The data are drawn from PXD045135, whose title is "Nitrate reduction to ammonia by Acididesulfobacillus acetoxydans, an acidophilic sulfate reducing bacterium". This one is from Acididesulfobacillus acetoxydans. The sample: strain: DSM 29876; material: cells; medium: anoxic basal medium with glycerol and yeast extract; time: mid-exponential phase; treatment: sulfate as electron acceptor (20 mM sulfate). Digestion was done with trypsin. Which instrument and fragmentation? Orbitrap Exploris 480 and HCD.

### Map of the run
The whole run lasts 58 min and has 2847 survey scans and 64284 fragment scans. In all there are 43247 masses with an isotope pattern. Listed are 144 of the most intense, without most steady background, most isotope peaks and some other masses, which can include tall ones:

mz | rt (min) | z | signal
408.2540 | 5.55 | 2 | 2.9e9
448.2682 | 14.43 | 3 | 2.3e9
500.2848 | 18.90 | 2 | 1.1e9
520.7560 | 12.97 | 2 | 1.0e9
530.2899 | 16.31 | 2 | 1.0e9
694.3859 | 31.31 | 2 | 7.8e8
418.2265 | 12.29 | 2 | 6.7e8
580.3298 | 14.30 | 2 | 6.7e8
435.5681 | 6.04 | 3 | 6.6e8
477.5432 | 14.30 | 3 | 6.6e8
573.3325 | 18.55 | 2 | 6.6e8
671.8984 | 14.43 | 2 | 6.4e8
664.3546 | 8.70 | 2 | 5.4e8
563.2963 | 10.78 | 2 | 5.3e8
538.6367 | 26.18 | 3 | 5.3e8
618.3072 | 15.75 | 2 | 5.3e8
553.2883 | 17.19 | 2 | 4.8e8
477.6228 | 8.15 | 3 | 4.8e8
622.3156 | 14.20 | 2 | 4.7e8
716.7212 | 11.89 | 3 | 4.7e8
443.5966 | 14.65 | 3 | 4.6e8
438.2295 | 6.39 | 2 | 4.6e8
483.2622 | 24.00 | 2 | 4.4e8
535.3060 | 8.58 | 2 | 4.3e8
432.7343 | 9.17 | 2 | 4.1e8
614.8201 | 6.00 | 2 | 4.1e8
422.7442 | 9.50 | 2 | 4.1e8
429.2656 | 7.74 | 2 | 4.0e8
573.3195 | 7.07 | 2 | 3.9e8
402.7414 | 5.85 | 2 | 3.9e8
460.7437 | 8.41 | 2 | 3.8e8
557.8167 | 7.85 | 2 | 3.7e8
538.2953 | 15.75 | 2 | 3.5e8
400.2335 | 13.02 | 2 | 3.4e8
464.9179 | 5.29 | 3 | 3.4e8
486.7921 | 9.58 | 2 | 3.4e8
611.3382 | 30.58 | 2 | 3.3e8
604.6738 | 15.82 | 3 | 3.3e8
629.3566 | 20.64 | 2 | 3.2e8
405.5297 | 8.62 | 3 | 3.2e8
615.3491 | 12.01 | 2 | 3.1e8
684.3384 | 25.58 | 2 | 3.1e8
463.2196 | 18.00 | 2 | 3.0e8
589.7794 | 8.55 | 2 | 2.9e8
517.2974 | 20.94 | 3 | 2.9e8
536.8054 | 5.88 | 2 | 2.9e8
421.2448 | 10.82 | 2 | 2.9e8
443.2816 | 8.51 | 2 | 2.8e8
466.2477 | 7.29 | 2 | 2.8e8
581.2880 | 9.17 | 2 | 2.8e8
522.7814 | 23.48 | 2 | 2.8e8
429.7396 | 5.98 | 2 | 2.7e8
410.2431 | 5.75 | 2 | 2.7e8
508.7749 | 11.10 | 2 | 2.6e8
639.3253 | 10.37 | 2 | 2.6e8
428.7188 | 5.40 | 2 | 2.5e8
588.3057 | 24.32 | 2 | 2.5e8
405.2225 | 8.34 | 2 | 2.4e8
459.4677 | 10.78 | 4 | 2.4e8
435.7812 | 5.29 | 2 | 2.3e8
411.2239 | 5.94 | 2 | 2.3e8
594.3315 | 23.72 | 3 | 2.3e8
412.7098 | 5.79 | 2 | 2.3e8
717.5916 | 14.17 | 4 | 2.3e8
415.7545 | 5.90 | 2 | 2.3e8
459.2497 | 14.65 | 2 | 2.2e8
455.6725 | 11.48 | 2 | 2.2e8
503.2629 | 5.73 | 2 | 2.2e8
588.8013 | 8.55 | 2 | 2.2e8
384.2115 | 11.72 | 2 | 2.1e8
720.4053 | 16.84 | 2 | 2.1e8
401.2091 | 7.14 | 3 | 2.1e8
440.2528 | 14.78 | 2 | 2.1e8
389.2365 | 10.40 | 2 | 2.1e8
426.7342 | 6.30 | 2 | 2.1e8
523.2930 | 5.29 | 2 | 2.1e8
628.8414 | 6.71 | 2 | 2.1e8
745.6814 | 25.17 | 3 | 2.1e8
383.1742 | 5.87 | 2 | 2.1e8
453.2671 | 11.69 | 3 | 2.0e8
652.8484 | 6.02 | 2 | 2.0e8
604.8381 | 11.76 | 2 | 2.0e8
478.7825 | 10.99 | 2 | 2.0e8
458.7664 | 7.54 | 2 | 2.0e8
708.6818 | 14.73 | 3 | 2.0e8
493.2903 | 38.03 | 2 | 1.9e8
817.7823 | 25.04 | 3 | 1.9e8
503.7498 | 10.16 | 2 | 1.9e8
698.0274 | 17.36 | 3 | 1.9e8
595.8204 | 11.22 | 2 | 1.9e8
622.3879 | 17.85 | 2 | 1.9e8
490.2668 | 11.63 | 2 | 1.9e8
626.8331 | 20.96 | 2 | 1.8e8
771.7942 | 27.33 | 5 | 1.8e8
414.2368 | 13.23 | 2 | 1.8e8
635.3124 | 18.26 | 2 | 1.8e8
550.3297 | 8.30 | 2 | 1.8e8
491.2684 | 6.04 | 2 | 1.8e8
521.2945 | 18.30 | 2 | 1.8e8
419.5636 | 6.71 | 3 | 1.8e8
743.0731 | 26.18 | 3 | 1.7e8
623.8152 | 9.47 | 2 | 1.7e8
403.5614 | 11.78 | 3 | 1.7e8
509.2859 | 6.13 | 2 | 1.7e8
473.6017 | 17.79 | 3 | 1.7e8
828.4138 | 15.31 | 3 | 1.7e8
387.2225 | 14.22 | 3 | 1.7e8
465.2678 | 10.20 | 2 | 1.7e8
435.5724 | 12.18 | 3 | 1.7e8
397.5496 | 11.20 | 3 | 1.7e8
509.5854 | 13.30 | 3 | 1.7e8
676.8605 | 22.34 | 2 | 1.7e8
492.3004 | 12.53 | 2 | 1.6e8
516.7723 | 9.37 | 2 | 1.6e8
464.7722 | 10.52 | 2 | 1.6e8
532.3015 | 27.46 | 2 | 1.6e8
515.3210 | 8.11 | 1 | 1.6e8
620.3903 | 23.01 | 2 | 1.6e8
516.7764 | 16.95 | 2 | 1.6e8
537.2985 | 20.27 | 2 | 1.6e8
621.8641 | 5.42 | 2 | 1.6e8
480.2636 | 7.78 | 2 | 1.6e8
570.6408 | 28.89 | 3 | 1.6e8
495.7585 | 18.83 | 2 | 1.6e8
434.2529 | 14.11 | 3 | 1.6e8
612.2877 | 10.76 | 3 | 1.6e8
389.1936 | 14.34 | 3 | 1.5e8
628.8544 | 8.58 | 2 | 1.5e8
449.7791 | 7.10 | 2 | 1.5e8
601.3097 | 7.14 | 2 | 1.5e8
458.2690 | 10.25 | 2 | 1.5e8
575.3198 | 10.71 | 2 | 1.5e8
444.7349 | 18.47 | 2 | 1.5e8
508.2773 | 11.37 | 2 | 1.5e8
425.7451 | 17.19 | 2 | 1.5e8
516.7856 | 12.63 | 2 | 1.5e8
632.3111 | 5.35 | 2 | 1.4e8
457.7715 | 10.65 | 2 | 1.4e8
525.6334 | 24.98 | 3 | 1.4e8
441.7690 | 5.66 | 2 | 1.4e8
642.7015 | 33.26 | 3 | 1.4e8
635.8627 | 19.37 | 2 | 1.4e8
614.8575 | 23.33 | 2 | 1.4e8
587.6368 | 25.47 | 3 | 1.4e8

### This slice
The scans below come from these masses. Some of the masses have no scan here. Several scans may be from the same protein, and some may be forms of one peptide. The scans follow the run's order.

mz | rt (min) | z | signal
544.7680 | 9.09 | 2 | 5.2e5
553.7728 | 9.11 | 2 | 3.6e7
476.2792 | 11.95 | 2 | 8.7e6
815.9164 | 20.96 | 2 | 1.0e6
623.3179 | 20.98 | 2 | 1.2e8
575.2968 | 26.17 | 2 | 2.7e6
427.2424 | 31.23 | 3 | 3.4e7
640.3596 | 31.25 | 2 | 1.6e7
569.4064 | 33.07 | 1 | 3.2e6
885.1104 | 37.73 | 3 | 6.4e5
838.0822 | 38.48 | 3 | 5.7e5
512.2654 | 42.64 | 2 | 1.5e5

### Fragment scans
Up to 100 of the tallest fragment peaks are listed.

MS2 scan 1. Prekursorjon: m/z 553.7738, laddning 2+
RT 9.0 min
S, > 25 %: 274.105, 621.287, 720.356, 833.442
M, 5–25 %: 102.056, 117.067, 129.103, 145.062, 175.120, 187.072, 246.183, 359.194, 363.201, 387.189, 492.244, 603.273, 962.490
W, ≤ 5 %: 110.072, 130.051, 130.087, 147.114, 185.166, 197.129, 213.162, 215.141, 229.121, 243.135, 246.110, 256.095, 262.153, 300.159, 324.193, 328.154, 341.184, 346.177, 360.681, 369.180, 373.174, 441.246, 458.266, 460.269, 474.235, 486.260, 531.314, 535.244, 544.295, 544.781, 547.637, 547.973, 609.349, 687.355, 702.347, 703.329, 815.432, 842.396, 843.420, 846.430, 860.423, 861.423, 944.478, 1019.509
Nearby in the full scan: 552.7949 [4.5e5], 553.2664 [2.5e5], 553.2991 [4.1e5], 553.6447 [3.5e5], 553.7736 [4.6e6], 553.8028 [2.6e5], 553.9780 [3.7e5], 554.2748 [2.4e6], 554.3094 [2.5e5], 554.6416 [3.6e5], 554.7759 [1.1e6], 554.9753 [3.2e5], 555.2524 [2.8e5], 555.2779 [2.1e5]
Interpreted peaks: 175.120: y1, 262.153: y2, 363.201: y3, 492.244: y4, 621.287: y5, 720.356: y6, 360.681: y6++, 833.442: y7, 962.490: y8, 1019.509: y9, 145.062: b2, 274.105: b3, 387.189: b4, 486.260: b5, 346.177: y3-NH3, 474.235: y4-H2O, 603.273: y5-H2O, 702.347: y6-H2O, 703.329: y6-NH3, 815.432: y7-H2O, 944.478: y8-H2O, 256.095: b3-H2O, 369.180: b4-H2O, 117.067: a2, 246.110: a3, 359.194: a4, 458.266: a5, 185.166: internal IV-CO, 187.072: internal GE, 213.162: internal IV, 215.141: internal EI-CO, 229.121: internal VE, 243.135: internal EI, 300.159: internal GEI, 102.056: immonium E
First choice: SGEIVEETSR (0.99)
Protein: 4Fe-4S ferredoxin-type, iron-sulphur binding domain protein (DEACI_4124, A0A8S0X1U4)

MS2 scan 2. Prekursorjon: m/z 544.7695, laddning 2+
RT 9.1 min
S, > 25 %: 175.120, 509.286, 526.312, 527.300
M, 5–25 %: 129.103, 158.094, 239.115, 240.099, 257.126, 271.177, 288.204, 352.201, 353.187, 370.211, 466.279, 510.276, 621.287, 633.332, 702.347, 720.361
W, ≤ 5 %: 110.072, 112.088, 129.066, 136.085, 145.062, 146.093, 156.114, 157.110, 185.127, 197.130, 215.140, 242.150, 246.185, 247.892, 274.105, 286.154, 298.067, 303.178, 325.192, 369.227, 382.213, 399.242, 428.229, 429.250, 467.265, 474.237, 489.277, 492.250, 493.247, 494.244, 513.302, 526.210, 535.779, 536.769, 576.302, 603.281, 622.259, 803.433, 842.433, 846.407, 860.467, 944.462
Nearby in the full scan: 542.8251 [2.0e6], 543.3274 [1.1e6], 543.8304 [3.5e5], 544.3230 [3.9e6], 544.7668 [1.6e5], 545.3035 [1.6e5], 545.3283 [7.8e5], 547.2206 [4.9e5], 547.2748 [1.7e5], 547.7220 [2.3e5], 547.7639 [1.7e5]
Interpreted peaks: none made
First choice: unknown

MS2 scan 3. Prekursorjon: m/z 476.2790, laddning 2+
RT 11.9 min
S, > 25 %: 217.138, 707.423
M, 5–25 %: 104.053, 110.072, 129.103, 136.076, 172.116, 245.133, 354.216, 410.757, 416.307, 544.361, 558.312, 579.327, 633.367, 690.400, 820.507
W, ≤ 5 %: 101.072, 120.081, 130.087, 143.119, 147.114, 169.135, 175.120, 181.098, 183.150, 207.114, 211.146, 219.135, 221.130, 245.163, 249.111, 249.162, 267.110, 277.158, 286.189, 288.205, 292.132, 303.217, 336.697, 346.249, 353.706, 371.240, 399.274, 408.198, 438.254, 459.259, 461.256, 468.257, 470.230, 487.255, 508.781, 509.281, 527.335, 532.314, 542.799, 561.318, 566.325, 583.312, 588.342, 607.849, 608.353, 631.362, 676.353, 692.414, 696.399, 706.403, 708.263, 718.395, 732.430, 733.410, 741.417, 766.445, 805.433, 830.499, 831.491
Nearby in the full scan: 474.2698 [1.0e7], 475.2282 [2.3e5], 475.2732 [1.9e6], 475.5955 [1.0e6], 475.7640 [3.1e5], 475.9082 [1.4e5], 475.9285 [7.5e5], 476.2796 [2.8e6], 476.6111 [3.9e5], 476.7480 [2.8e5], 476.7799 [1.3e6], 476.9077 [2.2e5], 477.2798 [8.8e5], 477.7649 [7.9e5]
Interpreted peaks: 147.114: y1, 303.217: y2, 544.361: y4, 707.423: y5, 354.216: y5++, 820.507: y6, 410.757: y6++, 245.133: b2, 408.198: b3, 129.103: y1-H2O, 130.087: y1-NH3, 286.189: y2-NH3, 399.274: y3-NH3, 527.335: y4-NH3, 690.400: y5-NH3, 217.138: a2, 249.162: internal IY-CO, 277.158: internal IY, 292.132: internal YQ, 561.318: internal YQIR, 101.072: immonium Q, 104.053: immonium M, 136.076: immonium Y
First choice: MIYQIRK (0.99)
Protein: 4Fe-4S ferredoxin-type, iron-sulphur binding domain protein (DEACI_4124, A0A8S0X1U4)
Probable second peptide in the scan: KEDPLLVTADKAK (3+), giving 346.249: y3, 470.230: b4, 532.314: y5, 583.312: b5, 696.399: b6, 732.430: y7

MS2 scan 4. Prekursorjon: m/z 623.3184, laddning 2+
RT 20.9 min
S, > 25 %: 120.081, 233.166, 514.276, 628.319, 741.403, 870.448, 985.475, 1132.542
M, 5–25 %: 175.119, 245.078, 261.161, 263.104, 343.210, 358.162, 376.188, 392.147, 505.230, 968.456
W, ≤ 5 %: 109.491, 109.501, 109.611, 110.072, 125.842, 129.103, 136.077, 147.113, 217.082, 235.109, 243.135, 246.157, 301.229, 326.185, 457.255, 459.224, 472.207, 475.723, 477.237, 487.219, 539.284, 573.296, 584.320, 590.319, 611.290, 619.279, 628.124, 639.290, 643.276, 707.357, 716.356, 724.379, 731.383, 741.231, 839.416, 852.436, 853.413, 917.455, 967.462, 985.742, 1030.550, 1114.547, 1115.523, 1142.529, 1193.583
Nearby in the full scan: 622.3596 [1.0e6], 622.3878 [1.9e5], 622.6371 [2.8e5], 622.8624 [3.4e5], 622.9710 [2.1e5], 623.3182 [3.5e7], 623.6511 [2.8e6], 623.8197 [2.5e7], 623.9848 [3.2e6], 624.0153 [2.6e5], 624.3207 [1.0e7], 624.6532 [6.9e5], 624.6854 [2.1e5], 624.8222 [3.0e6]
Interpreted peaks: 175.119: y1, 246.157: y2, 343.210: y3, 457.255: y4, 514.276: y5, 628.319: y6, 741.403: y7, 870.448: y8, 985.475: y9, 1132.542: y10, 261.161: b2, 376.188: b3, 505.230: b4, 326.185: y3-NH3, 611.290: y6-NH3, 724.379: y7-NH3, 852.436: y8-H2O, 853.413: y8-NH3, 967.462: y9-H2O, 968.456: y9-NH3, 1115.523: y10-NH3, 487.219: b4-H2O, 233.166: a2, 477.237: a4, 217.082: internal DE-CO, 235.109: internal FD-CO, 243.135: internal EL, 245.078: internal DE, 263.104: internal FD, 358.162: internal DEL, 392.147: internal FDE, 472.207: internal DELN, 120.081: immonium F
First choice: IFDELNGNPAR (0.99)
Protein: 4Fe-4S ferredoxin-type, iron-sulphur binding domain protein (DEACI_4124, A0A8S0X1U4)
Probable second peptide in the scan: VRQEAFEGLYHTYQK (3+), giving 147.113: y1, 539.284: y4, 584.320: b5, 731.383: b6, 917.455: b8

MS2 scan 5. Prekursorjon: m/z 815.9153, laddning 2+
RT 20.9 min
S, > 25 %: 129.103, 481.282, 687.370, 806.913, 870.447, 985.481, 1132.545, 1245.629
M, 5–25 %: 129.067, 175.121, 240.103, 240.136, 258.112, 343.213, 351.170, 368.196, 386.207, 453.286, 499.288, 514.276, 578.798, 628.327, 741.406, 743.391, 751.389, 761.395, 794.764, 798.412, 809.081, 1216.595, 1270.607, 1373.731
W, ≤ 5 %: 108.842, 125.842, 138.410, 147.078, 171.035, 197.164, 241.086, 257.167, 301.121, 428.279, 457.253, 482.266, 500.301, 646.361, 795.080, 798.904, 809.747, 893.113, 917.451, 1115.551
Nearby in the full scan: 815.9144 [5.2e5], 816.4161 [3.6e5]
Relative to scan 4, the neutral mass is about 385.19 Da heavier. Recurring here: that scan's y3, y4, y5, y6, y7, y8, y9 and y10. Shifted by that mass: that scan's b2 to 646.361 (b5 here), b3 to 761.395 (b6 here).
Interpreted peaks: 175.121: y1, 343.213: y3, 457.253: y4, 514.276: y5, 628.327: y6, 741.406: y7, 870.447: y8, 985.481: y9, 1132.545: y10, 1245.629: y11, 1373.731: y12, 687.370: y12++, 751.389: y13++, 258.112: b2, 386.207: b3, 499.288: b4, 646.361: b5, 761.395: b6, 240.103: b2-H2O, 241.086: b2-NH3, 368.196: b3-H2O, 481.282: b4-H2O, 482.266: b4-NH3, 743.391: b6-H2O, 578.798: b10-H2O++, 1270.607: b11-H2O, 806.913: prec-H2O++
First choice: EQKIFDELNGNPAR (0.99)
Protein: 4Fe-4S ferredoxin-type, iron-sulphur binding domain protein (DEACI_4124, A0A8S0X1U4)

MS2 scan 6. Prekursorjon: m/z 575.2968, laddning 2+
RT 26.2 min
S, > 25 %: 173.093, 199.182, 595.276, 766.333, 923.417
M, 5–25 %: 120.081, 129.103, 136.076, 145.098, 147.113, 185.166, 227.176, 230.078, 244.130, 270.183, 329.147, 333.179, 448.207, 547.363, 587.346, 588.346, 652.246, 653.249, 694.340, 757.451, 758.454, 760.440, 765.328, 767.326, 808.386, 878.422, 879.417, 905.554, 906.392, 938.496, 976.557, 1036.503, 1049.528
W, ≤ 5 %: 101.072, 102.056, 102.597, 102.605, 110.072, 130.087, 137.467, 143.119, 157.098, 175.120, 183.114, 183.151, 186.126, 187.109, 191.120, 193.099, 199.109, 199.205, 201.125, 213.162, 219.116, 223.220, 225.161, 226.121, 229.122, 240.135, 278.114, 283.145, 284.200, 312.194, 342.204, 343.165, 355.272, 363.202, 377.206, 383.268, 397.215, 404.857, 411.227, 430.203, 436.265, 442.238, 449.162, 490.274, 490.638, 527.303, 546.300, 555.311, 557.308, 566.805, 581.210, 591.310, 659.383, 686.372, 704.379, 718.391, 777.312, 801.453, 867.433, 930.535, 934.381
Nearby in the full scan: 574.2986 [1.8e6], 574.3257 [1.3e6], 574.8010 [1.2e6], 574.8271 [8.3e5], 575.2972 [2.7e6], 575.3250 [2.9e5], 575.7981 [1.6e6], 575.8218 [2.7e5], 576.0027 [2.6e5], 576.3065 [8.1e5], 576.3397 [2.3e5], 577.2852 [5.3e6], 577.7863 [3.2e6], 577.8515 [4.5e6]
Interpreted peaks: 147.113: y1, 333.179: y3, 448.207: y4, 595.276: y5, 694.340: y6, 808.386: y7, 923.417: y8, 1036.503: y9, 227.176: b2, 342.204: b3, 555.311: b5, 129.103: y1-H2O, 130.087: y1-NH3, 906.392: y8-NH3, 199.182: a2, 201.125: internal LD-CO, 229.122: internal LD, 230.078: internal DN, 329.147: internal DNV, 343.165: internal LDN, 102.056: immonium E, 120.081: immonium F
First choice: LLDNVFDGEK (0.99)
Protein: 4Fe-4S ferredoxin-type, iron-sulphur binding domain protein (DEACI_4124, A0A8S0X1U4)
Probable second peptide in the scan: GYGITLGNSLR (2+), giving 175.120: y1, 278.114: b3, 546.300: y5, 659.383: y6, 760.440: y7, 930.535: y9

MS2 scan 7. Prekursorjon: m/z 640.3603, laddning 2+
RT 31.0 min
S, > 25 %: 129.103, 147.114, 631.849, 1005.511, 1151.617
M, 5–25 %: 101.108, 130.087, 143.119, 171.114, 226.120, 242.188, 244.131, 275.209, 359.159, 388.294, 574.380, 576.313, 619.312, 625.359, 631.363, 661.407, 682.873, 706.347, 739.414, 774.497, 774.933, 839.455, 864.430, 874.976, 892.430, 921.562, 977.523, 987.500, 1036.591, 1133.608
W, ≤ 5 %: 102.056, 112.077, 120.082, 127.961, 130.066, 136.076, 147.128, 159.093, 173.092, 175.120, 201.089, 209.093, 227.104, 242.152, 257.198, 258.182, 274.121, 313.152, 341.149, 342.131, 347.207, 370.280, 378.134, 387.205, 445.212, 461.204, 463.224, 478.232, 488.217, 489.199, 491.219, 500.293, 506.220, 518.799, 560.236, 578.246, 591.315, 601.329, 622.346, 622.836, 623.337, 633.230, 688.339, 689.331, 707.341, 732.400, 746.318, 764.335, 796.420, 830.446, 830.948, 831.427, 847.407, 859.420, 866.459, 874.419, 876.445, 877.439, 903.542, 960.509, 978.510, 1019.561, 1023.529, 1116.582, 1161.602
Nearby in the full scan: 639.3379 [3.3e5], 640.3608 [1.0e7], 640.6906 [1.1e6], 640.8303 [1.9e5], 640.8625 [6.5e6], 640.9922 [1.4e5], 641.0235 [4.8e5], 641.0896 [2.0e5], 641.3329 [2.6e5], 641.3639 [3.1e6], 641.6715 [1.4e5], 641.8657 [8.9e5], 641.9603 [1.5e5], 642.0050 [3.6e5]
Interpreted peaks: 147.114: y1, 275.209: y2, 388.294: y3, 574.380: y4, 661.407: y5, 774.497: y6, 921.562: y7, 1036.591: y8, 518.799: y8++, 1151.617: y9, 576.313: y9++, 244.131: b2, 359.159: b3, 619.312: b5, 706.347: b6, 892.430: b7, 1005.511: b8, 1133.608: b9, 129.103: y1-H2O, 130.087: y1-NH3, 257.198: y2-H2O, 258.182: y2-NH3, 1019.561: y8-NH3, 226.120: b2-H2O, 227.104: b2-NH3, 341.149: b3-H2O, 342.131: b3-NH3, 488.217: b4-H2O, 489.199: b4-NH3, 688.339: b6-H2O, 874.419: b7-H2O, 987.500: b8-H2O, 1116.582: b9-NH3, 101.108: a1, 591.315: a5, 864.430: a7, 977.523: a8, 631.849: prec-NH3++, 242.188: internal LK, 274.121: internal SW, 378.134: internal DDF, 387.205: internal LSW, 463.224: internal DFLS, 491.219: internal DDFL, 500.293: internal LSWL, 120.082: immonium F, 159.093: immonium W
First choice: KDDFLSWLKK (0.99)
Protein: 4Fe-4S ferredoxin-type, iron-sulphur binding domain protein (DEACI_4124, A0A8S0X1U4)

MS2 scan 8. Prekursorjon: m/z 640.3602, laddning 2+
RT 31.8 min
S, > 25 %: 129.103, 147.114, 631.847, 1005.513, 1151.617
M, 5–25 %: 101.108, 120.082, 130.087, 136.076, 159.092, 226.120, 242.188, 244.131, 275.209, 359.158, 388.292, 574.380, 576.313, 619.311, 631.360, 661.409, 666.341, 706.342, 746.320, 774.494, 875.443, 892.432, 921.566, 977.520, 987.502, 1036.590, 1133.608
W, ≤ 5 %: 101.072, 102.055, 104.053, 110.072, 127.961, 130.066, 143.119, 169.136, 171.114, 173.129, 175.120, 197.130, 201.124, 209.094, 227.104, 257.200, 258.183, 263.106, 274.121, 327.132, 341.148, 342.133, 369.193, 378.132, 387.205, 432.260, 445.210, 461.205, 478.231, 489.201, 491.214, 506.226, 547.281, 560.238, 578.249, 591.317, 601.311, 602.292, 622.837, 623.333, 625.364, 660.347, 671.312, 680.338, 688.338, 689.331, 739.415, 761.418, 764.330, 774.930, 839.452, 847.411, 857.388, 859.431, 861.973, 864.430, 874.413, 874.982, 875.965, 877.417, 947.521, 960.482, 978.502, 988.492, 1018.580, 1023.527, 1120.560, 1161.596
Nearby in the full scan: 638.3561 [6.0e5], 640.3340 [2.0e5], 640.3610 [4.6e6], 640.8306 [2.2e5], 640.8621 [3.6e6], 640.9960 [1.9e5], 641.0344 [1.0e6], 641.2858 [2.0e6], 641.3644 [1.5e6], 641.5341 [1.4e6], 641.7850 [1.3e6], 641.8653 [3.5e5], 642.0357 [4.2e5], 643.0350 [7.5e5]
The same precursor as scan 7. Shared peaks include scan 7's y3, y4, y5, y6, y7, y8, y9 and y9++.
Interpreted peaks: 147.114: y1, 275.209: y2, 388.292: y3, 574.380: y4, 661.409: y5, 774.494: y6, 921.566: y7, 1036.590: y8, 1151.617: y9, 576.313: y9++, 244.131: b2, 359.158: b3, 506.226: b4, 619.311: b5, 706.342: b6, 892.432: b7, 1005.513: b8, 1133.608: b9, 129.103: y1-H2O, 130.087: y1-NH3, 257.200: y2-H2O, 258.183: y2-NH3, 1018.580: y8-H2O, 226.120: b2-H2O, 227.104: b2-NH3, 341.148: b3-H2O, 342.133: b3-NH3, 489.201: b4-NH3, 602.292: b5-NH3, 688.338: b6-H2O, 874.413: b7-H2O, 987.502: b8-H2O, 988.492: b8-NH3, 101.108: a1, 478.231: a4, 591.317: a5, 864.430: a7, 977.520: a8, 631.360: prec-H2O++, 631.847: prec-NH3++, 173.129: internal LS-CO, 201.124: internal LS, 242.188: internal LK, 263.106: internal DF, 274.121: internal SW, 369.193: internal LSW-H2O, 378.132: internal DDF, 387.205: internal LSW, 491.214: internal DDFL, 120.082: immonium F, 159.092: immonium W
First choice: KDDFLSWLKK (0.99)
Protein: 4Fe-4S ferredoxin-type, iron-sulphur binding domain protein (DEACI_4124, A0A8S0X1U4)

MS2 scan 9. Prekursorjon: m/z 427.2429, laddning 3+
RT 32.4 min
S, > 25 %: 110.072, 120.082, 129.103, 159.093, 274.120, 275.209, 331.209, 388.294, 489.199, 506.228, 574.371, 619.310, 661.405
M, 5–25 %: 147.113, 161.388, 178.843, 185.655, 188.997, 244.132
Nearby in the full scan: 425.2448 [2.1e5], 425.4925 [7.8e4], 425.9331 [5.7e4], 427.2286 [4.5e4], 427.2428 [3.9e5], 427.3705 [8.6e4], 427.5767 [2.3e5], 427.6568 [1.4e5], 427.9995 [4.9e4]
Same neutral mass as scan 7, at another charge. Shared peaks include that scan's b2, b5, y1, y2, y3, y4 and y5.
Interpreted peaks: 147.113: y1, 275.209: y2, 388.294: y3, 574.371: y4, 661.405: y5, 331.209: y5++, 244.132: b2, 506.228: b4, 619.310: b5, 129.103: y1-H2O, 489.199: b4-NH3, 274.120: internal SW, 120.082: immonium F, 159.093: immonium W
First choice: KDDFLSWLKK (0.99)
Protein: 4Fe-4S ferredoxin-type, iron-sulphur binding domain protein (DEACI_4124, A0A8S0X1U4)

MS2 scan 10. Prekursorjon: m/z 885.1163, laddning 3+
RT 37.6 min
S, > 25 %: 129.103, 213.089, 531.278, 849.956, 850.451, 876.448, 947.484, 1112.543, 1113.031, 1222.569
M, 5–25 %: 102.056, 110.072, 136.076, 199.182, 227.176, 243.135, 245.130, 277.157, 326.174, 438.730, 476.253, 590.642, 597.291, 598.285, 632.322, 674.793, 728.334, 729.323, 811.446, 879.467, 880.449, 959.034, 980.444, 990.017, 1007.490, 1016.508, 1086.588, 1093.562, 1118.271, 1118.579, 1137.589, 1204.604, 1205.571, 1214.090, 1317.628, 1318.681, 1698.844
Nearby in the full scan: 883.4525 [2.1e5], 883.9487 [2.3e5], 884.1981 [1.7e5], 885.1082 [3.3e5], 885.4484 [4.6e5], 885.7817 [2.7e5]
Interpreted peaks: 531.278: y5, 632.322: y6, 876.448: y8, 438.730: y8++, 947.484: y9, 1204.604: y11, 277.157: b2, 476.253: b4, 980.444: b10, 1222.569: b12, 129.103: y1-H2O, 1317.628: b13-H2O, 102.056: immonium E, 136.076: immonium Y
First choice: YLAQSGSDTGLEILEQAPFTPAESK via the M+1 peak (0.85)
Protein: 4Fe-4S ferredoxin-type, iron-sulphur binding domain protein (DEACI_4124, A0A8S0X1U4)

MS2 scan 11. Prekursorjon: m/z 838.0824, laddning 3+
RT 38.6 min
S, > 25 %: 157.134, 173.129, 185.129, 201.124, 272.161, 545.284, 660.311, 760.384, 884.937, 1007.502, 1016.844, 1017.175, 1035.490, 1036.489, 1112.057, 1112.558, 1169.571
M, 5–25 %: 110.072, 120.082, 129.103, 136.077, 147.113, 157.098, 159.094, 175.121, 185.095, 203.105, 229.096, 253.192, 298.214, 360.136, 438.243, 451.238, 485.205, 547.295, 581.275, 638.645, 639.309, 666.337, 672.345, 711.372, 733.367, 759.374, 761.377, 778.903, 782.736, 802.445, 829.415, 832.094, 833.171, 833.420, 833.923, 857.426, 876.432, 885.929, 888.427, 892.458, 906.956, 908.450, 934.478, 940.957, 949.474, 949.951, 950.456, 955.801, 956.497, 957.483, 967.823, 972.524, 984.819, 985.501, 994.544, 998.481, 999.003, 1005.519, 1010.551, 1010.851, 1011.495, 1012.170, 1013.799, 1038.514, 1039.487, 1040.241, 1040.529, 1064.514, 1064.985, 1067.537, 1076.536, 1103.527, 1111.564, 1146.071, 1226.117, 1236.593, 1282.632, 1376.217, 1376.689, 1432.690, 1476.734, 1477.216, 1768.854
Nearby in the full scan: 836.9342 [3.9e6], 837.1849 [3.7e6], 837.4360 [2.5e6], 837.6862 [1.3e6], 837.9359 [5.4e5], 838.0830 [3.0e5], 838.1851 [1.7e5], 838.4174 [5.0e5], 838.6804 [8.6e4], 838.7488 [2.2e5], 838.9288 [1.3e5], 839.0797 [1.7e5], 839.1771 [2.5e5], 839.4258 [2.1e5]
Interpreted peaks: 147.113: y1, 438.243: y3, 994.544: y7, 547.295: y8++, 778.903: y12++, 1768.854: y14, 884.937: y14++, 950.456: y15++, 1064.514: y17++, 201.124: b2, 272.161: b3, 1103.527: b10, 129.103: y1-H2O, 876.432: y14-NH3++, 998.481: y16-H2O++, 1112.057: y18-H2O++, 173.129: a2, 832.094: prec-H2O+++, 360.136: internal NNM, 120.082: immonium F, 136.077: immonium Y, 159.094: immonium W, 1112.558: y18-H2O++ iso1
First choice: SLALNNMPDFNDSVWEKLYQK (0.99)
Protein: 4Fe-4S ferredoxin-type, iron-sulphur binding domain protein (DEACI_4124, A0A8S0X1U4)
Probable second peptide in the scan: IAIPSNGELLDAHFGRAQAFTVFEVDGNQAR (4+), giving 175.121: y1, 185.129: b2, 298.214: b3, 545.284: y5, 660.311: y6, 759.374: y7, 888.427: y8, 1035.490: y9

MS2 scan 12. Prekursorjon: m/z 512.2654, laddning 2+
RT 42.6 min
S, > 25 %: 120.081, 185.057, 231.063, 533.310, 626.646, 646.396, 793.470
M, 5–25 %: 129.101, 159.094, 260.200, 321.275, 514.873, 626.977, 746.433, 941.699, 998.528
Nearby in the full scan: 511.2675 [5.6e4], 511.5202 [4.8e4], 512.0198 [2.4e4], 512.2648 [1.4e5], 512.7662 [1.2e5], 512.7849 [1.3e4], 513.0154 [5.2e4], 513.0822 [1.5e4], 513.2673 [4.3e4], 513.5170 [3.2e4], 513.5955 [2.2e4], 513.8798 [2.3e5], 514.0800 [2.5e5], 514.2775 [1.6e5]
Interpreted peaks: 260.200: y2, 533.310: y4, 646.396: y5, 793.470: y6, 231.063: b2, 120.081: immonium F, 159.094: immonium W
First choice: DDFLSWLK (0.99)
Protein: 4Fe-4S ferredoxin-type, iron-sulphur binding domain protein (DEACI_4124, A0A8S0X1U4)

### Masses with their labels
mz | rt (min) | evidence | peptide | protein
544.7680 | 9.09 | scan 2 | unassigned | -
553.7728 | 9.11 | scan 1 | SGEIVEETSR | 4Fe-4S ferredoxin-type, iron-sulphur binding domain protein (A0A8S0X1U4)
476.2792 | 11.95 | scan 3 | MIYQIRK | 4Fe-4S ferredoxin-type, iron-sulphur binding domain protein (A0A8S0X1U4)
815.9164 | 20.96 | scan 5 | EQKIFDELNGNPAR | 4Fe-4S ferredoxin-type, iron-sulphur binding domain protein (A0A8S0X1U4)
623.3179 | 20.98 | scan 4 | IFDELNGNPAR | 4Fe-4S ferredoxin-type, iron-sulphur binding domain protein (A0A8S0X1U4)
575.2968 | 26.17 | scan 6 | LLDNVFDGEK | 4Fe-4S ferredoxin-type, iron-sulphur binding domain protein (A0A8S0X1U4)
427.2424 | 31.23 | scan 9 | KDDFLSWLKK | 4Fe-4S ferredoxin-type, iron-sulphur binding domain protein (A0A8S0X1U4)
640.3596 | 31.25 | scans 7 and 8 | KDDFLSWLKK | 4Fe-4S ferredoxin-type, iron-sulphur binding domain protein (A0A8S0X1U4)
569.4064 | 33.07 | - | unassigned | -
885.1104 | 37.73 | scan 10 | YLAQSGSDTGLEILEQAPFTPAESK via the M+1 peak | 4Fe-4S ferredoxin-type, iron-sulphur binding domain protein (A0A8S0X1U4)
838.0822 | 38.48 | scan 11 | SLALNNMPDFNDSVWEKLYQK | 4Fe-4S ferredoxin-type, iron-sulphur binding domain protein (A0A8S0X1U4)
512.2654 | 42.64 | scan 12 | DDFLSWLK | 4Fe-4S ferredoxin-type, iron-sulphur binding domain protein (A0A8S0X1U4)

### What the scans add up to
- Scans 1, 3, 4, 5, 6, 7, 8, 9, 10, 11 and 12: 9 peptides of 4Fe-4S ferredoxin-type, iron-sulphur binding domain protein (DEACI_4124, A0A8S0X1U4). These scans cover residues 1-16, 76-85, 104-113, 166-204 and 212-232 of its 343 residues.